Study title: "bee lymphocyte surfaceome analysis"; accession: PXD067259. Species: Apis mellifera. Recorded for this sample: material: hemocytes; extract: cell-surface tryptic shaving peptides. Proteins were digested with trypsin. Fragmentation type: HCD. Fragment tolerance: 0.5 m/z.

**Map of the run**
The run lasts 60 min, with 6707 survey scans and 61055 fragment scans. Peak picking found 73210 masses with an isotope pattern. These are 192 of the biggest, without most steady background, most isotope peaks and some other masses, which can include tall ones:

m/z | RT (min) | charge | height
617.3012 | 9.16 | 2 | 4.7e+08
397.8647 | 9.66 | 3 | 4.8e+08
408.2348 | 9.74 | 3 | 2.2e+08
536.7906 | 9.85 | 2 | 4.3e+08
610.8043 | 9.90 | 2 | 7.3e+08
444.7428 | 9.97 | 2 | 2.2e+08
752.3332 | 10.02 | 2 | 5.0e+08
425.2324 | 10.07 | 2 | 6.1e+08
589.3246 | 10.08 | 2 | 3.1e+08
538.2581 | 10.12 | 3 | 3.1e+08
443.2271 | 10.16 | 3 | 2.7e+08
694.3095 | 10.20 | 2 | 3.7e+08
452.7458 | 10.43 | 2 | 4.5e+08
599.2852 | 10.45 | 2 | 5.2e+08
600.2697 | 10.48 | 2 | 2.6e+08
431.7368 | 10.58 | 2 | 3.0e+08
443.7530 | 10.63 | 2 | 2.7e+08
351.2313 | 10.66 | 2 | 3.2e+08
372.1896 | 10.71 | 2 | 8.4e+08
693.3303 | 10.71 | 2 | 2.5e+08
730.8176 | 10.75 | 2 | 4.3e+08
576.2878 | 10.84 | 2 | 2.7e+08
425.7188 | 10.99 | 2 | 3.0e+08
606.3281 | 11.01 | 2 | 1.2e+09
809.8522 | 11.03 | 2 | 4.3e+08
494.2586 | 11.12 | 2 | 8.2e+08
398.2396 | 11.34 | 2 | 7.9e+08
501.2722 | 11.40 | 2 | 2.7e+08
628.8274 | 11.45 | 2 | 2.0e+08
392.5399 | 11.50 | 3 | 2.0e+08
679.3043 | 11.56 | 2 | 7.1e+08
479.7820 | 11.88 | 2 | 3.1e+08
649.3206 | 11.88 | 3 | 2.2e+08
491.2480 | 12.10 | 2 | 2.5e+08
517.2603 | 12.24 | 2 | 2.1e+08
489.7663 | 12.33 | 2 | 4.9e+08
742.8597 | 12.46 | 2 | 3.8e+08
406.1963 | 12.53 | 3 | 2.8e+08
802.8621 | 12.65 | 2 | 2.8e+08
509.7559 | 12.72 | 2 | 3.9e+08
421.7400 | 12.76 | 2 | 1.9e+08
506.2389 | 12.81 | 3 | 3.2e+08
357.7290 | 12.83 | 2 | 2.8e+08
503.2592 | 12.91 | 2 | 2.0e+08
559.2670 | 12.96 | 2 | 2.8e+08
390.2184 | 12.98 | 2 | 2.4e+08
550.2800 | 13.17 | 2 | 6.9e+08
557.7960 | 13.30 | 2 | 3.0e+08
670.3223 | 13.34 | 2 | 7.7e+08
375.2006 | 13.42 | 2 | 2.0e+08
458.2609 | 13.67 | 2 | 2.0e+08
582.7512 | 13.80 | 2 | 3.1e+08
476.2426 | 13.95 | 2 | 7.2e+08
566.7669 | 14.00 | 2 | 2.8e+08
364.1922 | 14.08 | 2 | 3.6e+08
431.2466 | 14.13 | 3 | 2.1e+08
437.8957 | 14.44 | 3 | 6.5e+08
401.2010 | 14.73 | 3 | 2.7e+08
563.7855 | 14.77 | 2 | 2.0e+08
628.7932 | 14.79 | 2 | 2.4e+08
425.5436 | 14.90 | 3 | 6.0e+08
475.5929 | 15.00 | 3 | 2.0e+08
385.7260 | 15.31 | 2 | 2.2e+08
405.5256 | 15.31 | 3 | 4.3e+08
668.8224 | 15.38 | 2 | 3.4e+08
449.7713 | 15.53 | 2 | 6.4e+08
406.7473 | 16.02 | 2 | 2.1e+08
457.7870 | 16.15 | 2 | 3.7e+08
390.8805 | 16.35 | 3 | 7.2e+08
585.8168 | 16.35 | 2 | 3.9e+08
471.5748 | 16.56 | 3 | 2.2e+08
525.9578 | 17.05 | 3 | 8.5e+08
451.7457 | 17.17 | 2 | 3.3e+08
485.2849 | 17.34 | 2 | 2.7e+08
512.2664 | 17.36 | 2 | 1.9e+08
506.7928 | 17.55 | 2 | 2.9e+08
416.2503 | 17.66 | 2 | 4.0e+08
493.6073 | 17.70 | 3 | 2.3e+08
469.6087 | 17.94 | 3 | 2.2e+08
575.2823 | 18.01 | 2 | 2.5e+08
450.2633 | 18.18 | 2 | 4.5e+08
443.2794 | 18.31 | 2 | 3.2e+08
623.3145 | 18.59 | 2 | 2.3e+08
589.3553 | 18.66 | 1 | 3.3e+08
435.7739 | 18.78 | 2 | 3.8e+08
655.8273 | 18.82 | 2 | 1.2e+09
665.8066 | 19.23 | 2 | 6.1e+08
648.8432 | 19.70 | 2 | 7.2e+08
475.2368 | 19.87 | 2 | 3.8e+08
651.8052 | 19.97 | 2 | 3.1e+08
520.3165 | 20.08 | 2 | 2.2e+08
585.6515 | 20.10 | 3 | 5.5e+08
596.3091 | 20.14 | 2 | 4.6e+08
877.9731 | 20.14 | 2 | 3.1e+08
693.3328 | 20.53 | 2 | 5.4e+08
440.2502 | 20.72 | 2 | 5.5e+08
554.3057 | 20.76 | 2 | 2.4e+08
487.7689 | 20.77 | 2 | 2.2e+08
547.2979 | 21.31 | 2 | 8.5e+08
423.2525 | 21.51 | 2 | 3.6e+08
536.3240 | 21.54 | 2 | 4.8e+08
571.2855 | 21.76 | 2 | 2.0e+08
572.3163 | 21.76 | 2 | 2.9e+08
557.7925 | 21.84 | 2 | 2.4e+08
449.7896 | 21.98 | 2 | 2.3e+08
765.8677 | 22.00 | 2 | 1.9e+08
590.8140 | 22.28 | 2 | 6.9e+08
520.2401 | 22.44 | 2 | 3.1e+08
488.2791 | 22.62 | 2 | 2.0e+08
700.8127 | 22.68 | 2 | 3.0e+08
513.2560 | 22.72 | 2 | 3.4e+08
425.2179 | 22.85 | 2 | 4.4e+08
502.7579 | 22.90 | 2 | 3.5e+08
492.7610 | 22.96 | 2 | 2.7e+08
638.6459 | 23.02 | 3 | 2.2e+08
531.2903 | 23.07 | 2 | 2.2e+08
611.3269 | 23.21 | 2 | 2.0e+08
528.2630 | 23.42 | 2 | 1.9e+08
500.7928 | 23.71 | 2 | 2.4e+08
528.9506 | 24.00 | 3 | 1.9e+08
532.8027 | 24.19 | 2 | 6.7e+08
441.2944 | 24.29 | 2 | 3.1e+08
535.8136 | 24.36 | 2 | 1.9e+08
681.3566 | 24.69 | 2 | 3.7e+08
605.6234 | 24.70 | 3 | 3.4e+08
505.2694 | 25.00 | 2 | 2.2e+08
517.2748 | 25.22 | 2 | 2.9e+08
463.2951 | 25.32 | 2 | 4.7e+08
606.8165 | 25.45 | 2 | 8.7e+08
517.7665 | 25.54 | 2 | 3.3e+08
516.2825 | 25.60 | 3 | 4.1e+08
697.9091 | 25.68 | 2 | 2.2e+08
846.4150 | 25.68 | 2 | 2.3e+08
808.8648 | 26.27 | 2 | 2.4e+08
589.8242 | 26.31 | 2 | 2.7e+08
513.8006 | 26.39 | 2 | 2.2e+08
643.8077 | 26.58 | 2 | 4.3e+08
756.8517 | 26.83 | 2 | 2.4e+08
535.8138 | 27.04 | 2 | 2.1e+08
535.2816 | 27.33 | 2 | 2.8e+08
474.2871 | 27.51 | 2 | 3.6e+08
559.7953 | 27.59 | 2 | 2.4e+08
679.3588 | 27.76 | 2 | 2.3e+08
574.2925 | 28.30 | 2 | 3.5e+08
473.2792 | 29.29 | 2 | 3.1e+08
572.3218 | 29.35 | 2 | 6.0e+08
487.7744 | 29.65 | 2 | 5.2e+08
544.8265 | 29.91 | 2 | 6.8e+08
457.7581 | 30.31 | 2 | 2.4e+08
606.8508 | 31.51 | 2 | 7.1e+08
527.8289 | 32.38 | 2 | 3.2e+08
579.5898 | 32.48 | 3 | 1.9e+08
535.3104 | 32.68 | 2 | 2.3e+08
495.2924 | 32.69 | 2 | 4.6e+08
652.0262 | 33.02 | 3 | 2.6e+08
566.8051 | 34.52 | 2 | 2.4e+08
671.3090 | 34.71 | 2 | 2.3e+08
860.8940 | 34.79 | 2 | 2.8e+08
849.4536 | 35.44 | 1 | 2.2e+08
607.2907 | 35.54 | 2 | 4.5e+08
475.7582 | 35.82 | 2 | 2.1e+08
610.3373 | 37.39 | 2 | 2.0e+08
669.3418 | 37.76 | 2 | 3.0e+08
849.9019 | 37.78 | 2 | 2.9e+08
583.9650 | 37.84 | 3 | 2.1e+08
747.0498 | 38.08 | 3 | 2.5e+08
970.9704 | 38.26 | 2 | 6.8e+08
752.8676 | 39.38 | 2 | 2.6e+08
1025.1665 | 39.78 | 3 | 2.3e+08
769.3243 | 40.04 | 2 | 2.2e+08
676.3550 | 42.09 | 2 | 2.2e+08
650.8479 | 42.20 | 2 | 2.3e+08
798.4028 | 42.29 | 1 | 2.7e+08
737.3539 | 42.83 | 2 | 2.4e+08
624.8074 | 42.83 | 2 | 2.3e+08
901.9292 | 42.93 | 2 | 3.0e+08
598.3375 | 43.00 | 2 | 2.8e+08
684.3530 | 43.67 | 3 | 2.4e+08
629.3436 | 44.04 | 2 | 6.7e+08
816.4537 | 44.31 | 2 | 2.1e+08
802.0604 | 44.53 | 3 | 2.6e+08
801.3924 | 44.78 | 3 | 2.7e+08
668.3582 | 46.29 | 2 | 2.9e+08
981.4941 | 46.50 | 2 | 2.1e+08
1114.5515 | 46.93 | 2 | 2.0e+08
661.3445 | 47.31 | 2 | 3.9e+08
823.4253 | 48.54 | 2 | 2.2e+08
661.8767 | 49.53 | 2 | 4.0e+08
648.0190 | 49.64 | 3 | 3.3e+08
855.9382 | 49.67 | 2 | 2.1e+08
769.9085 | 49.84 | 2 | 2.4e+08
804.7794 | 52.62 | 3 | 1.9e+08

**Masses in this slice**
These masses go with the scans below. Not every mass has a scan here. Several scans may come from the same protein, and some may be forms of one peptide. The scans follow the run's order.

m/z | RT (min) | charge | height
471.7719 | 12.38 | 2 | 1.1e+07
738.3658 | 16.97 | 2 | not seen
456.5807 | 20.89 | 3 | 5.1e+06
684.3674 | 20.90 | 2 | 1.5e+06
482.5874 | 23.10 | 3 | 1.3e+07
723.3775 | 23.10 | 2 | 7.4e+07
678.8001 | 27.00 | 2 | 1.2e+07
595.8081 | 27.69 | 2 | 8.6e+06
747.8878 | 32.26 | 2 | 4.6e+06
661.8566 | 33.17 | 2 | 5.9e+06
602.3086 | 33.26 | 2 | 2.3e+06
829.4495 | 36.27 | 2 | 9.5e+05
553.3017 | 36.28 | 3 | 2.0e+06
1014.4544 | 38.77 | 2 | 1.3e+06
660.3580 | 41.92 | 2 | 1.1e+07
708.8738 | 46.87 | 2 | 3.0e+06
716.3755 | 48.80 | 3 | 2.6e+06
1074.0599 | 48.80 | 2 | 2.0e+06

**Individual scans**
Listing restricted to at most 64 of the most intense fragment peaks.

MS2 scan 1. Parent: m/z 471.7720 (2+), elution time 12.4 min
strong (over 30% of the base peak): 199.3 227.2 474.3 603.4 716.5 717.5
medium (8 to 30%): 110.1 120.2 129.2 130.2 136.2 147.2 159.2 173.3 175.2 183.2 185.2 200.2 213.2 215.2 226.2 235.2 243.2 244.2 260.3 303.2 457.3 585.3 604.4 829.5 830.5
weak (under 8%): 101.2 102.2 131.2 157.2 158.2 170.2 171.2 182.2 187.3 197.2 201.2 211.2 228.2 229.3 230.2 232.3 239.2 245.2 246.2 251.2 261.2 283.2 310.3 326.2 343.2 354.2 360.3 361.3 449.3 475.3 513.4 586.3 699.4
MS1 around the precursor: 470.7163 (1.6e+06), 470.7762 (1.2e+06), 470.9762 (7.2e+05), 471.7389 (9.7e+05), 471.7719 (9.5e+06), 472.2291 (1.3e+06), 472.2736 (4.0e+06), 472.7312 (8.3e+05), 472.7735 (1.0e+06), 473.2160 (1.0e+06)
Peak labels: 175.2 is y1 +R; 232.3 is y2 +G; 360.3 is y3 +Q; 474.3 is y4 +N; 603.4 is y5 +E; 716.5 is y6 +I; 829.5 is y7 +L; 227.2 is b2 +LL; 157.2 is y1-H2O; 158.2 is y1-NH3; 215.2 is y2-NH3; 343.2 is y3-NH3; 457.3 is y4-NH3; 585.3 is y5-H2O; 699.4 is y6-NH3; 199.3 is a2; 475.3 is y4 13C; 604.4 is y5 13C; 717.5 is y6 13C; 830.5 is y7 13C
Rank 1: LLIENQGR
Estimated confidence: 99%
Other contenders: nothing close
Protein: Beta-galactosidase (LOC725756, A0A7M7FYN8)

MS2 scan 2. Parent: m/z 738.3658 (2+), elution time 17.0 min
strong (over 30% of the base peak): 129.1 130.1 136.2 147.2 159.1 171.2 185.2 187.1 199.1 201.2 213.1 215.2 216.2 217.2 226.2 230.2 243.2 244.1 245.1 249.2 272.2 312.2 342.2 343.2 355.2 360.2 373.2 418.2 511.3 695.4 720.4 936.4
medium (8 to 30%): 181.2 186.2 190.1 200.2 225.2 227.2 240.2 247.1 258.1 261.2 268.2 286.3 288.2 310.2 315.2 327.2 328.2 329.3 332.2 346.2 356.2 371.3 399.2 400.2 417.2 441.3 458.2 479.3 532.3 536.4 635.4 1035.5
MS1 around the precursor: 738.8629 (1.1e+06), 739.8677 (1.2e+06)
Peak labels: 147.2 is y1 +K; 332.2 is y3 +NA; 532.3 is y5 +AE; 936.4 is y9; 1035.5 is y10 +V; 199.1 is b2 +VV; 312.2 is b3 +I; 441.3 is b4 +E; 129.1 is y1-H2O; 315.2 is y3-NH3; 181.2 is b2-H2O; 171.2 is a2
Rank 1: VVIEVSDSDAENAK
Estimated confidence: 99%
Other contenders: nothing close
Protein: Nonsense-mediated mRNA decay factor SMG8 (726359, A0A7M7G001)

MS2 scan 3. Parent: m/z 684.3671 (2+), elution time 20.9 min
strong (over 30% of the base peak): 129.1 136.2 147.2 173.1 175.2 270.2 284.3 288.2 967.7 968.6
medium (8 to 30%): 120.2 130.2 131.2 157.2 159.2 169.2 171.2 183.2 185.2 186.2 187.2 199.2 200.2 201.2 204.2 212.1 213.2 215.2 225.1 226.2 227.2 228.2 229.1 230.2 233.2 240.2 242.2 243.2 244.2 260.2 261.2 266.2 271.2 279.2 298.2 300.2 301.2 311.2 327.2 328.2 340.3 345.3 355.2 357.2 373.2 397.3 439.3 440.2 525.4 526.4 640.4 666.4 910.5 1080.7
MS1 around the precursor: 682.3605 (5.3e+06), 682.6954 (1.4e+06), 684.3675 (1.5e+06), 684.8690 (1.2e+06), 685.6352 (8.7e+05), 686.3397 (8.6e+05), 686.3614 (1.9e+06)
Peak labels: 284.3 is y2 +HK; 397.3 is y3 +I; 525.4 is y5 +GA; 640.4 is y6 +D; 910.5 is y10; 967.7 is y11 +G; 1080.7 is y12 +L; 175.2 is b2 +SS; 288.2 is b3 +L; 129.1 is y1-H2O; 266.2 is y2-H2O; 157.2 is b2-H2O; 270.2 is b3-H2O; 260.2 is a3; 373.2 is a4; 147.2 is y1 or a2; 968.6 is y11 13C
Rank 1: SSLLGGGGVDGAIHK
Estimated confidence: 99%
Other contenders: nothing close
Protein: Uncharacterized protein LOC408589 isoform X1 (408589, A0A7M7TFQ8)

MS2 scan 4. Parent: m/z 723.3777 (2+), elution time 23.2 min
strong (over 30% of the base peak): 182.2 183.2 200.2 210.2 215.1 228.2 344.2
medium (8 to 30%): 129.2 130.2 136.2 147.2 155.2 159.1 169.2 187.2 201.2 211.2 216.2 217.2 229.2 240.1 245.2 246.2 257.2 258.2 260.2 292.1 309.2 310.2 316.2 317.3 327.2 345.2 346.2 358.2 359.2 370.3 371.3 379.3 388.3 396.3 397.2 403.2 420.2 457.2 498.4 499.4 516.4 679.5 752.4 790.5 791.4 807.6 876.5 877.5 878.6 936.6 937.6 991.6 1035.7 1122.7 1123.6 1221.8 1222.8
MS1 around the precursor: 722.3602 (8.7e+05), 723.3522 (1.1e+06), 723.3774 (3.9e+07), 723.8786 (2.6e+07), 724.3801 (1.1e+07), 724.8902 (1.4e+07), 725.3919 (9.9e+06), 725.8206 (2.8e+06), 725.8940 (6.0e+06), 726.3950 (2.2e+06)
Peak labels: 147.2 is y1 +K; 388.3 is y4 +AAV; 876.5 is y9; 215.1 is b2 +VD; 344.2 is b3 +E; 457.2 is b4 +L; 129.2 is y1-H2O; 228.2 is y2-H2O; 370.3 is y4-H2O; 187.2 is a2; 316.2 is a3
Rank 1: VDELISSAQDAAVK
Estimated confidence: 95%
Other contenders: nothing close
Protein: Receptor expression-enhancing protein (551678, A0A7M7TFR1)

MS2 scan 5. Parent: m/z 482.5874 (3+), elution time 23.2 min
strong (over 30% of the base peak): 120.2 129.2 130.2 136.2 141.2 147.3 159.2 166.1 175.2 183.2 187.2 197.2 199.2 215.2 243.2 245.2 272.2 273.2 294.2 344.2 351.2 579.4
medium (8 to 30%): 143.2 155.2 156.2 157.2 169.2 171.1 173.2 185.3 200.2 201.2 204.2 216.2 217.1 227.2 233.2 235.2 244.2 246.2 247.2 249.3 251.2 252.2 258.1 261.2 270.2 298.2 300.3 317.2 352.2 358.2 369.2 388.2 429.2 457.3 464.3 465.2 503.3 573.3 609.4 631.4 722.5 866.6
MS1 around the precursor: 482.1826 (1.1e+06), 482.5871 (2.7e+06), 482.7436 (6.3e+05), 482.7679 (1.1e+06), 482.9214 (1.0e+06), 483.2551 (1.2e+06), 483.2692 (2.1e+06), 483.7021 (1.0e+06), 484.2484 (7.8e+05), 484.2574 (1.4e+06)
Same neutral mass as scan 4, at another charge and at about the same time. Shared peaks include scan 4's b2, b3, b4, y1 and y4.
Peak labels: 147.3 is y1 +K; 317.2 is y3 +AV; 159.2 is y3++; 388.2 is y4 +A; 503.3 is y5 +D; 631.4 is y6 +Q; 215.2 is b2 +VD; 344.2 is b3 +E; 457.3 is b4 +L; 129.2 is y1-H2O; 300.3 is y3-NH3; 197.2 is b2-H2O; 187.2 is a2
Rank 1: VDELISSAQDAAVK
Estimated confidence: 99%
Other contenders: nothing close
Protein: Receptor expression-enhancing protein (551678, A0A7M7TFR1)

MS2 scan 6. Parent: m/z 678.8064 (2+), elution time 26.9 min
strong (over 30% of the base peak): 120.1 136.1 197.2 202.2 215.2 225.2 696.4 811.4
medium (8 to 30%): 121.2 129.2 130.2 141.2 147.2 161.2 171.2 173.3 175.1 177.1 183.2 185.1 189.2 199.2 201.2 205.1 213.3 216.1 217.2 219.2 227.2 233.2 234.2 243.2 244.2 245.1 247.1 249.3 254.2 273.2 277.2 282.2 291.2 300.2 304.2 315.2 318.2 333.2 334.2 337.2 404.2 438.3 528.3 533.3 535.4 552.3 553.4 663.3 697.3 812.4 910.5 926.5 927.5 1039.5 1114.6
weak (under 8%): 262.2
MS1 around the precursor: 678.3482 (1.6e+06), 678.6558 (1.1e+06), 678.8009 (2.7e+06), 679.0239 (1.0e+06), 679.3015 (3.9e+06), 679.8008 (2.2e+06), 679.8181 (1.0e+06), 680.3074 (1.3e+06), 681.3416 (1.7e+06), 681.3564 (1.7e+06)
Peak labels: 175.1 is y1 +R; 404.2 is y3 +ND; 533.3 is y4 +E; 696.4 is y5 +Y; 811.4 is y6 +D; 910.5 is y7 +V; 1039.5 is y8 +E; 171.2 is b2 +LG; 318.2 is b3 +F; 273.2 is y2-NH3; 300.2 is b3-H2O; 528.3 is b5-H2O; 120.1 is F immonium; 136.1 is Y immonium; 697.3 is y5 13C; 812.4 is y6 13C
Rank 1: LGFEVDYENDR
Estimated confidence: 99%
Other contenders: nothing close
Protein: Beta-galactosidase (LOC725756, A0A7M7FYN8)

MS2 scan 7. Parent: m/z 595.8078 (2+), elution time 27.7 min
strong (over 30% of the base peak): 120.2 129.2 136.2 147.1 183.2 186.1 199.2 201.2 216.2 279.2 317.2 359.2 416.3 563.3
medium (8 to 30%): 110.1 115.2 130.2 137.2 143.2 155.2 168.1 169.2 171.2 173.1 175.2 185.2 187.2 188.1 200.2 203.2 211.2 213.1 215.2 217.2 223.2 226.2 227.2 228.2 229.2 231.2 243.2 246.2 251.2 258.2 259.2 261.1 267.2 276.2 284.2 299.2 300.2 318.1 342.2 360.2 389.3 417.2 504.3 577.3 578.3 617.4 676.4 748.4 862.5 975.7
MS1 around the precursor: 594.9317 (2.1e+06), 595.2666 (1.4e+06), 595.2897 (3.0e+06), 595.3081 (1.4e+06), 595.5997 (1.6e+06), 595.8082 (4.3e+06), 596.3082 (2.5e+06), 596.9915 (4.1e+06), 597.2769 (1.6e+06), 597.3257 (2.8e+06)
Peak labels: 147.1 is y1 +K; 276.2 is y2 +E; 389.3 is y3 +L; 504.3 is y4 +D; 617.4 is y5 +I; 748.4 is y6 +M; 862.5 is y7 +N; 975.7 is y8 +I; 216.2 is b2 +TN; 129.2 is y1-H2O; 258.2 is y2-H2O; 199.2 is b2-NH3
Rank 1: TNINMIDLEK
Estimated confidence: 99%
Other contenders: nothing close
Protein: Uncharacterized protein LOC408589 isoform X1 (408589, A0A7M7TFQ8)

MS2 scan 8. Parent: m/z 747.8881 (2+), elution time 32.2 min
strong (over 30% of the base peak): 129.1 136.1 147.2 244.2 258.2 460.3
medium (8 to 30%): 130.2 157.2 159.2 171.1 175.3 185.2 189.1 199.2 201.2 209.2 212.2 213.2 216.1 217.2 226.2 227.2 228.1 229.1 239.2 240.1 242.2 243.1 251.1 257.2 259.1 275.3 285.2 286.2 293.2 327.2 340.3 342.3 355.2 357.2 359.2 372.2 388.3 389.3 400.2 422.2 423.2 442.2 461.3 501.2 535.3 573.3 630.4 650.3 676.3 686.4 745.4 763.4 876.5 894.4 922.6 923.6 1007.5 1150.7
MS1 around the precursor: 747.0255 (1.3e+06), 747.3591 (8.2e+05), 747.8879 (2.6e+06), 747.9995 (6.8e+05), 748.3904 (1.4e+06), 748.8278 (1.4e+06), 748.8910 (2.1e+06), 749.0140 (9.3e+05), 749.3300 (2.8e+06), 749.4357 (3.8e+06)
Peak labels: 147.2 is y1 +K; 275.3 is y2 +Q; 388.3 is y3 +L; 630.4 is y5 +EL; 922.6 is y7 +YE; 1150.7 is y9 +DI; 217.2 is b2 +TD; 460.3 is b4 +KD; 573.3 is b5 +I; 129.1 is y1-H2O; 257.2 is y2-H2O; 258.2 is y2-NH3; 199.2 is b2-H2O; 327.2 is b3-H2O; 442.2 is b4-H2O; 189.1 is a2; 136.1 is Y immonium; 461.3 is b4 13C; 923.6 is y7 13C
Rank 1: TDKDIYEELLQK
Estimated confidence: 99%
Other contenders: nothing close
Protein: Uncharacterized protein LOC408589 isoform X1 (408589, A0A7M7TFQ8)

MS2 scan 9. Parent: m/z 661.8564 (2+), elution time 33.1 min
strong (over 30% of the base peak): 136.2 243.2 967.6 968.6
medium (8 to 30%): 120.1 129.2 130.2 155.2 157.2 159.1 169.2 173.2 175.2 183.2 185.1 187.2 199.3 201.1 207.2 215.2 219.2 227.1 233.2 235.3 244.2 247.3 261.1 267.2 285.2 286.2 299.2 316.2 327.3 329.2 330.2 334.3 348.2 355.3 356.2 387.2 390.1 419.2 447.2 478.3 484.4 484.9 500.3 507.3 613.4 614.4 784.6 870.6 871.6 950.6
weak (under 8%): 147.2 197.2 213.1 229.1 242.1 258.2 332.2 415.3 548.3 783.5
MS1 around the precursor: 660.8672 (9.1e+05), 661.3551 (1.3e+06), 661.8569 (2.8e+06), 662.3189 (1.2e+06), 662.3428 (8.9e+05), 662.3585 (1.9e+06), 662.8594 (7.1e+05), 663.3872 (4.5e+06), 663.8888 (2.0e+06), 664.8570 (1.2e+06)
Peak labels: 175.2 is y1 +R; 500.3 is y4 +SHT; 613.4 is y5 +I; 783.5 is y7 +GL; 870.6 is y8 +S; 967.6 is y9 +P; 484.4 is y9++; 243.2 is b2 +(ac)-AE; 356.2 is b3 +L; 157.2 is y1-H2O; 258.2 is y2-H2O; 950.6 is y9-NH3; 215.2 is a2; 871.6 is y8 13C; 968.6 is y9 13C
Rank 1: (ac)-AELPSGLISHTR
Estimated confidence: 99%
Other contenders: nothing close
Protein: NADH dehydrogenase [ubiquinone] 1 beta subcomplex subunit 9 (409586, A0A7M7R5Y7)

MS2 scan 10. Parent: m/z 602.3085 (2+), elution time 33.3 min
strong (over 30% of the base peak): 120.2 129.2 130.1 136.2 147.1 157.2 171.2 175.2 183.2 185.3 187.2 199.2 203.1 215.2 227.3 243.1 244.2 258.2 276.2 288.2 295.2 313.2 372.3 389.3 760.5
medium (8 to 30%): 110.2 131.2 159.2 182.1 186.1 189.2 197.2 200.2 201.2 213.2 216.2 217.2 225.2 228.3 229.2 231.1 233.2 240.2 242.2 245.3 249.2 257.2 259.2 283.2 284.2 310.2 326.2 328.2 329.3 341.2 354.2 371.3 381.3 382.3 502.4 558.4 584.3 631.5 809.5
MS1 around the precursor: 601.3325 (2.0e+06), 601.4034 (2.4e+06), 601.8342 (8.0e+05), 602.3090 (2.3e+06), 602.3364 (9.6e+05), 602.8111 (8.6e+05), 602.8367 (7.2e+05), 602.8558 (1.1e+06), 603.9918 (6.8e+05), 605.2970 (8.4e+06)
Peak labels: 147.1 is y1 +K; 276.2 is y2 +E; 389.3 is y3 +L; 502.4 is y4 +L; 631.5 is y5 +E; 760.5 is y6 +E; 217.2 is b2 +ES; 129.2 is y1-H2O; 371.3 is y3-H2O; 199.2 is b2-H2O; 313.2 is b3-H2O; 189.2 is a2
Rank 1: ESNLEELLEK
Estimated confidence: 99%
Other contenders: nothing close
Protein: Transmembrane protein 192 (727420, A0A7M7FZI3)

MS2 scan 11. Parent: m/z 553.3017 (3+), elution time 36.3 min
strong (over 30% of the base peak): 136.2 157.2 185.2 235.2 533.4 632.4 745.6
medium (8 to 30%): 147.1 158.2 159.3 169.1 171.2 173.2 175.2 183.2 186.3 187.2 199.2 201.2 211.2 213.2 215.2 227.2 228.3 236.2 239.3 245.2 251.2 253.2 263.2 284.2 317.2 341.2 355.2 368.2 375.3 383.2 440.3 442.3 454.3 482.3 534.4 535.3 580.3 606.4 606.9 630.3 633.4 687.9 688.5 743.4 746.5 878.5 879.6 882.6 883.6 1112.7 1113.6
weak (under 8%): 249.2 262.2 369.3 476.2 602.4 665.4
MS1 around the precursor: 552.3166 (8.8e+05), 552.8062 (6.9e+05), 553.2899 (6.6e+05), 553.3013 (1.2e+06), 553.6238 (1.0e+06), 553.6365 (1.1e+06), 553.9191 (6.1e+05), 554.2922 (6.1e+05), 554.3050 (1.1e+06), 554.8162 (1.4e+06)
Peak labels: 175.2 is y1 +R; 262.2 is y2 +S; 375.3 is y3 +L; 476.2 is y4 +T; 533.4 is y5 +G; 632.4 is y6 +V; 745.6 is y7 +L; 882.6 is y8 +H; 1112.7 is y10 +DD; 606.4 is y11++ +V; 687.9 is y12++ +Y; 185.2 is b2 +AL; 284.2 is b3 +V; 245.2 is y2-NH3; 157.2 is a2 or y1-H2O; 136.2 is Y immonium; 534.4 is y5 13C; 633.4 is y6 13C; 746.5 is y7 13C; 883.6 is y8 13C; 1113.6 is y10 13C
Rank 1: ALVYVDDHLVGTLSR
Estimated confidence: 99%
Other contenders: nothing close
Protein: Beta-galactosidase (LOC725756, A0A7M7FYN8)

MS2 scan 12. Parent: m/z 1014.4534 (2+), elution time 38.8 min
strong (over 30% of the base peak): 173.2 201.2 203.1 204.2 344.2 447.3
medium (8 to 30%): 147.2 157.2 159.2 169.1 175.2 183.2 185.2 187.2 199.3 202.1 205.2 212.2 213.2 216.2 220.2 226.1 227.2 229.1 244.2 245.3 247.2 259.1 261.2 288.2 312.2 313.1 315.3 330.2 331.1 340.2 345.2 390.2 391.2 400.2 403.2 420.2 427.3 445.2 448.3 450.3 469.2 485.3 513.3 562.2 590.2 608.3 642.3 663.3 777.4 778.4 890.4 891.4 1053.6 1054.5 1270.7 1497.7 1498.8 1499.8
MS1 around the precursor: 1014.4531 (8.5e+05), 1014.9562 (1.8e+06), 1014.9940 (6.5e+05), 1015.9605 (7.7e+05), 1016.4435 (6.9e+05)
Peak labels: 147.2 is y1 +K; 204.2 is y2 +G; 390.2 is y3 +W; 447.3 is y4 +G; 562.2 is y5 +D; 663.3 is y6 +T; 777.4 is y7 +N; 890.4 is y8 +L; 1053.6 is y9 +Y; 1497.7 is y13; 201.2 is b2 +SI; 288.2 is b3 +S; 403.2 is b4 +D; 187.2 is y2-NH3; 183.2 is b2-H2O; 513.3 is b5-H2O; 173.2 is a2; 159.2 is W immonium
Rank 1: SISDQPMDTYLNTDGWGK
Estimated confidence: 99%
Other contenders: nothing close
Protein: Beta-galactosidase (LOC725756, A0A7M7FYN8)

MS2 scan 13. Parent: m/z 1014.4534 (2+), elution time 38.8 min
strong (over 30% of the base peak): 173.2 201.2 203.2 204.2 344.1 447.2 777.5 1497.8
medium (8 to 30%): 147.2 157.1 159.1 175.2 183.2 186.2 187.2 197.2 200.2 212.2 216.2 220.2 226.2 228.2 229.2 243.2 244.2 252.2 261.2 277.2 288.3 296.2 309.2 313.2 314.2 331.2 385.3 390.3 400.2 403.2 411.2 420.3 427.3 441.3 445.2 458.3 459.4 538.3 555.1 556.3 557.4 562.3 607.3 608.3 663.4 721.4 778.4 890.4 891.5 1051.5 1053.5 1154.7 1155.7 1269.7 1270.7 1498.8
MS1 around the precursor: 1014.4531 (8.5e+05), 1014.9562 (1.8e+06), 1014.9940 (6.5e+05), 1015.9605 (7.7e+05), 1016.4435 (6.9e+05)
The same precursor as scan 12 and at about the same time. Shared peaks include that scan's y3, y4, y5, y6, y7, y8, y9 and y13.
Peak labels: 147.2 is y1 +K; 204.2 is y2 +G; 390.3 is y3 +W; 447.2 is y4 +G; 562.3 is y5 +D; 663.4 is y6 +T; 777.5 is y7 +N; 890.4 is y8 +L; 1053.5 is y9 +Y; 1154.7 is y10 +T; 1269.7 is y11 +D; 1497.8 is y13 +PM; 201.2 is b2 +SI; 288.3 is b3 +S; 403.2 is b4 +D; 186.2 is y2-H2O; 183.2 is b2-H2O; 385.3 is b4-H2O; 173.2 is a2; 159.1 is W immonium; 778.4 is y7 13C; 891.5 is y8 13C; 1155.7 is y10 13C; 1270.7 is y11 13C; 1498.8 is y13 13C
Rank 1: SISDQPMDTYLNTDGWGK
Estimated confidence: 99%
Other contenders: nothing close
Protein: Beta-galactosidase (LOC725756, A0A7M7FYN8)

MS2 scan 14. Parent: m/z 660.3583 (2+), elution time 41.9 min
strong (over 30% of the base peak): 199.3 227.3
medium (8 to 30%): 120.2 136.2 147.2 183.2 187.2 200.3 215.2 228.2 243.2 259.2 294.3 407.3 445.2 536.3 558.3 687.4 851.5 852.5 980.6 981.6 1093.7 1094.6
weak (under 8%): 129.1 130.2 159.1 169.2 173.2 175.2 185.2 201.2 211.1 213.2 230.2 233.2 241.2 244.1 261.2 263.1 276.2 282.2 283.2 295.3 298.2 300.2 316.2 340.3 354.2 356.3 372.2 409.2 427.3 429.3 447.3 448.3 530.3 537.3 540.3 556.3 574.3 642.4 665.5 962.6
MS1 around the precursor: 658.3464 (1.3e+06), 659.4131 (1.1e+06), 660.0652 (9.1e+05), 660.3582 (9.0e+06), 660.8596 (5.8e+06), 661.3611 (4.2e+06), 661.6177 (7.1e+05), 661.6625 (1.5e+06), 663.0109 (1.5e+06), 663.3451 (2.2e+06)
Peak labels: 147.2 is y1 +K; 294.3 is y2 +F; 407.3 is y3 +L; 536.3 is y4 +E; 665.5 is y5 +E; 851.5 is y7 +GE; 980.6 is y8 +E; 1093.7 is y9 +L; 227.3 is b2 +LL; 340.3 is b3 +L; 129.1 is y1-H2O; 276.2 is y2-H2O; 962.6 is y8-H2O; 199.3 is a2; 120.2 is F immonium; 537.3 is y4 13C; 852.5 is y7 13C; 981.6 is y8 13C; 1094.6 is y9 13C
Rank 1: LLLEGEEELFK
Estimated confidence: 99%
Other contenders: nothing close
Protein: NADH dehydrogenase [ubiquinone] 1 beta subcomplex subunit 9 (409586, A0A7M7R5Y7)

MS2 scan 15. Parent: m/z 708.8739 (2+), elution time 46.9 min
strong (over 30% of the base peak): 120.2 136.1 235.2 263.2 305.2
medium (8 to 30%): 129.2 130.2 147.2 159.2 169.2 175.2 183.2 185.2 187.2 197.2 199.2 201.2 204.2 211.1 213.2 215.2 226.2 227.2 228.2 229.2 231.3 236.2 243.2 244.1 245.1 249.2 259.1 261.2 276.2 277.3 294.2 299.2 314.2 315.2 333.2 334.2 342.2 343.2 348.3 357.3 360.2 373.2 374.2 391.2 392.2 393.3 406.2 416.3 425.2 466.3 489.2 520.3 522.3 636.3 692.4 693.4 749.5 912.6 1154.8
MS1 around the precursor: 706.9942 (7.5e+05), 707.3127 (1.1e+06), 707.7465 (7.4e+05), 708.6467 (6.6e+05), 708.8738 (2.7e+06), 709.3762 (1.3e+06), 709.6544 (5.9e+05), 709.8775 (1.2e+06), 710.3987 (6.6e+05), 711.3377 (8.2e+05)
Peak labels: 147.2 is y1 +K; 294.2 is y2 +F; 522.3 is y4 +EV; 636.3 is y5 +N; 749.5 is y6 +L; 912.6 is y7 +Y; 1154.8 is y9 +EI; 263.2 is b2 +YV; 392.2 is b3 +E; 129.2 is y1-H2O; 276.2 is y2-H2O; 277.3 is y2-NH3; 374.2 is b3-H2O; 235.2 is a2; 120.2 is F immonium
Rank 1: YVEIYLNEVFK
Estimated confidence: 99%
Other contenders: nothing close
Protein: Beta-galactosidase (LOC725756, A0A7M7FYN8)

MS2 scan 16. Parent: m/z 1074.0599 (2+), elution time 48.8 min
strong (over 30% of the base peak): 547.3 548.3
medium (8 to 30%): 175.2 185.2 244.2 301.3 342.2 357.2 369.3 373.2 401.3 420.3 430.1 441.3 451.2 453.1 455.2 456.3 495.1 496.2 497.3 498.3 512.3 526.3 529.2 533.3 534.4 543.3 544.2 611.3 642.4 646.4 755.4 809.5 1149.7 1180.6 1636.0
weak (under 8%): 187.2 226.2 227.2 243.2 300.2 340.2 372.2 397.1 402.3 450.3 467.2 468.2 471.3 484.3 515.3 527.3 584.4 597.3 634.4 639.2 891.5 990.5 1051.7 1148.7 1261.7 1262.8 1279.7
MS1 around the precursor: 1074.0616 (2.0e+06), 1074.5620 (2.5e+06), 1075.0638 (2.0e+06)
Peak labels: 450.3 is y4; 547.3 is y5 +P; 646.4 is y6 +V; 809.5 is y7 +Y; 1051.7 is y9 +LE; 1180.6 is y10 +E; 1279.7 is y11 +V; 300.2 is b3 +IGE; 543.3 is b5 +NE; 755.4 is b7 +IV; 529.2 is y5-H2O; 1261.7 is y11-H2O; 1262.8 is y11-NH3; 397.1 is b4-NH3; 526.3 is b5-NH3; 639.2 is b6-NH3; 515.3 is a5; 527.3 is b5-NH3 13C; 544.2 is b5 13C; 548.3 is y5 13C
Rank 1: IGENEIVLVELEYVPSSEK
Estimated confidence: 99%
Other contenders: nothing close
Protein: Beta-galactosidase (LOC725756, A0A7M7FYN8)

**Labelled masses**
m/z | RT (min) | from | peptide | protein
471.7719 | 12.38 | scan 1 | LLIENQGR | Beta-galactosidase (A0A7M7FYN8)
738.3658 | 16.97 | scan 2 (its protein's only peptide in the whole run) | VVIEVSDSDAENAK | Nonsense-mediated mRNA decay factor SMG8 (A0A7M7G001) (rests on one peptide)
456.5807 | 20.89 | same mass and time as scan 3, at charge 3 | SSLLGGGGVDGAIHK | Uncharacterized protein LOC408589 isoform X1 (A0A7M7TFQ8)
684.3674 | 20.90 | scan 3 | SSLLGGGGVDGAIHK | Uncharacterized protein LOC408589 isoform X1 (A0A7M7TFQ8)
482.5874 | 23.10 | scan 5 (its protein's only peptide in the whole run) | VDELISSAQDAAVK | Receptor expression-enhancing protein (A0A7M7TFR1) (rests on one peptide)
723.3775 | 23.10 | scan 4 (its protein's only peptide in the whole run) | VDELISSAQDAAVK | Receptor expression-enhancing protein (A0A7M7TFR1) (rests on one peptide)
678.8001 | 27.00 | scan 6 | LGFEVDYENDR | Beta-galactosidase (A0A7M7FYN8)
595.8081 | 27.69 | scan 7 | TNINMIDLEK | Uncharacterized protein LOC408589 isoform X1 (A0A7M7TFQ8)
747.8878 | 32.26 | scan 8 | TDKDIYEELLQK | Uncharacterized protein LOC408589 isoform X1 (A0A7M7TFQ8)
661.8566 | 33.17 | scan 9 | (ac)-AELPSGLISHTR | NADH dehydrogenase [ubiquinone] 1 beta subcomplex subunit 9 (A0A7M7R5Y7)
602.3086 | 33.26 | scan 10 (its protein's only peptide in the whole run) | ESNLEELLEK | Transmembrane protein 192 (A0A7M7FZI3) (rests on one peptide)
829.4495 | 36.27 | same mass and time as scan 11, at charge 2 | ALVYVDDHLVGTLSR | Beta-galactosidase (A0A7M7FYN8)
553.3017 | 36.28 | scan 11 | ALVYVDDHLVGTLSR | Beta-galactosidase (A0A7M7FYN8)
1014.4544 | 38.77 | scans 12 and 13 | SISDQPMDTYLNTDGWGK | Beta-galactosidase (A0A7M7FYN8)
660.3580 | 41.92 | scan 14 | LLLEGEEELFK | NADH dehydrogenase [ubiquinone] 1 beta subcomplex subunit 9 (A0A7M7R5Y7)
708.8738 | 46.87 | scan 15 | YVEIYLNEVFK | Beta-galactosidase (A0A7M7FYN8)
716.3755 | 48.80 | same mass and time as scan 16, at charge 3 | IGENEIVLVELEYVPSSEK | Beta-galactosidase (A0A7M7FYN8)
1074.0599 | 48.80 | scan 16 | IGENEIVLVELEYVPSSEK | Beta-galactosidase (A0A7M7FYN8)

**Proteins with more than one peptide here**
- Scans 1, 6, 11, 12, 13, 15 and 16: 6 peptides of Beta-galactosidase (LOC725756, A0A7M7FYN8). These scans cover residues 30-40, 158-168, 444-458, 477-484, 548-565 and 597-615 of its 644 residues.
- Scans 3, 7 and 8: 3 peptides of Uncharacterized protein LOC408589 isoform X1 (408589, A0A7M7TFQ8). These scans cover residues 84-93, 126-140 and 254-265 of its 270 residues.
- Scans 9 and 14: 2 peptides of NADH dehydrogenase [ubiquinone] 1 beta subcomplex subunit 9 (409586, A0A7M7R5Y7). These scans cover residues 2-13 and 62-72 of its 145 residues.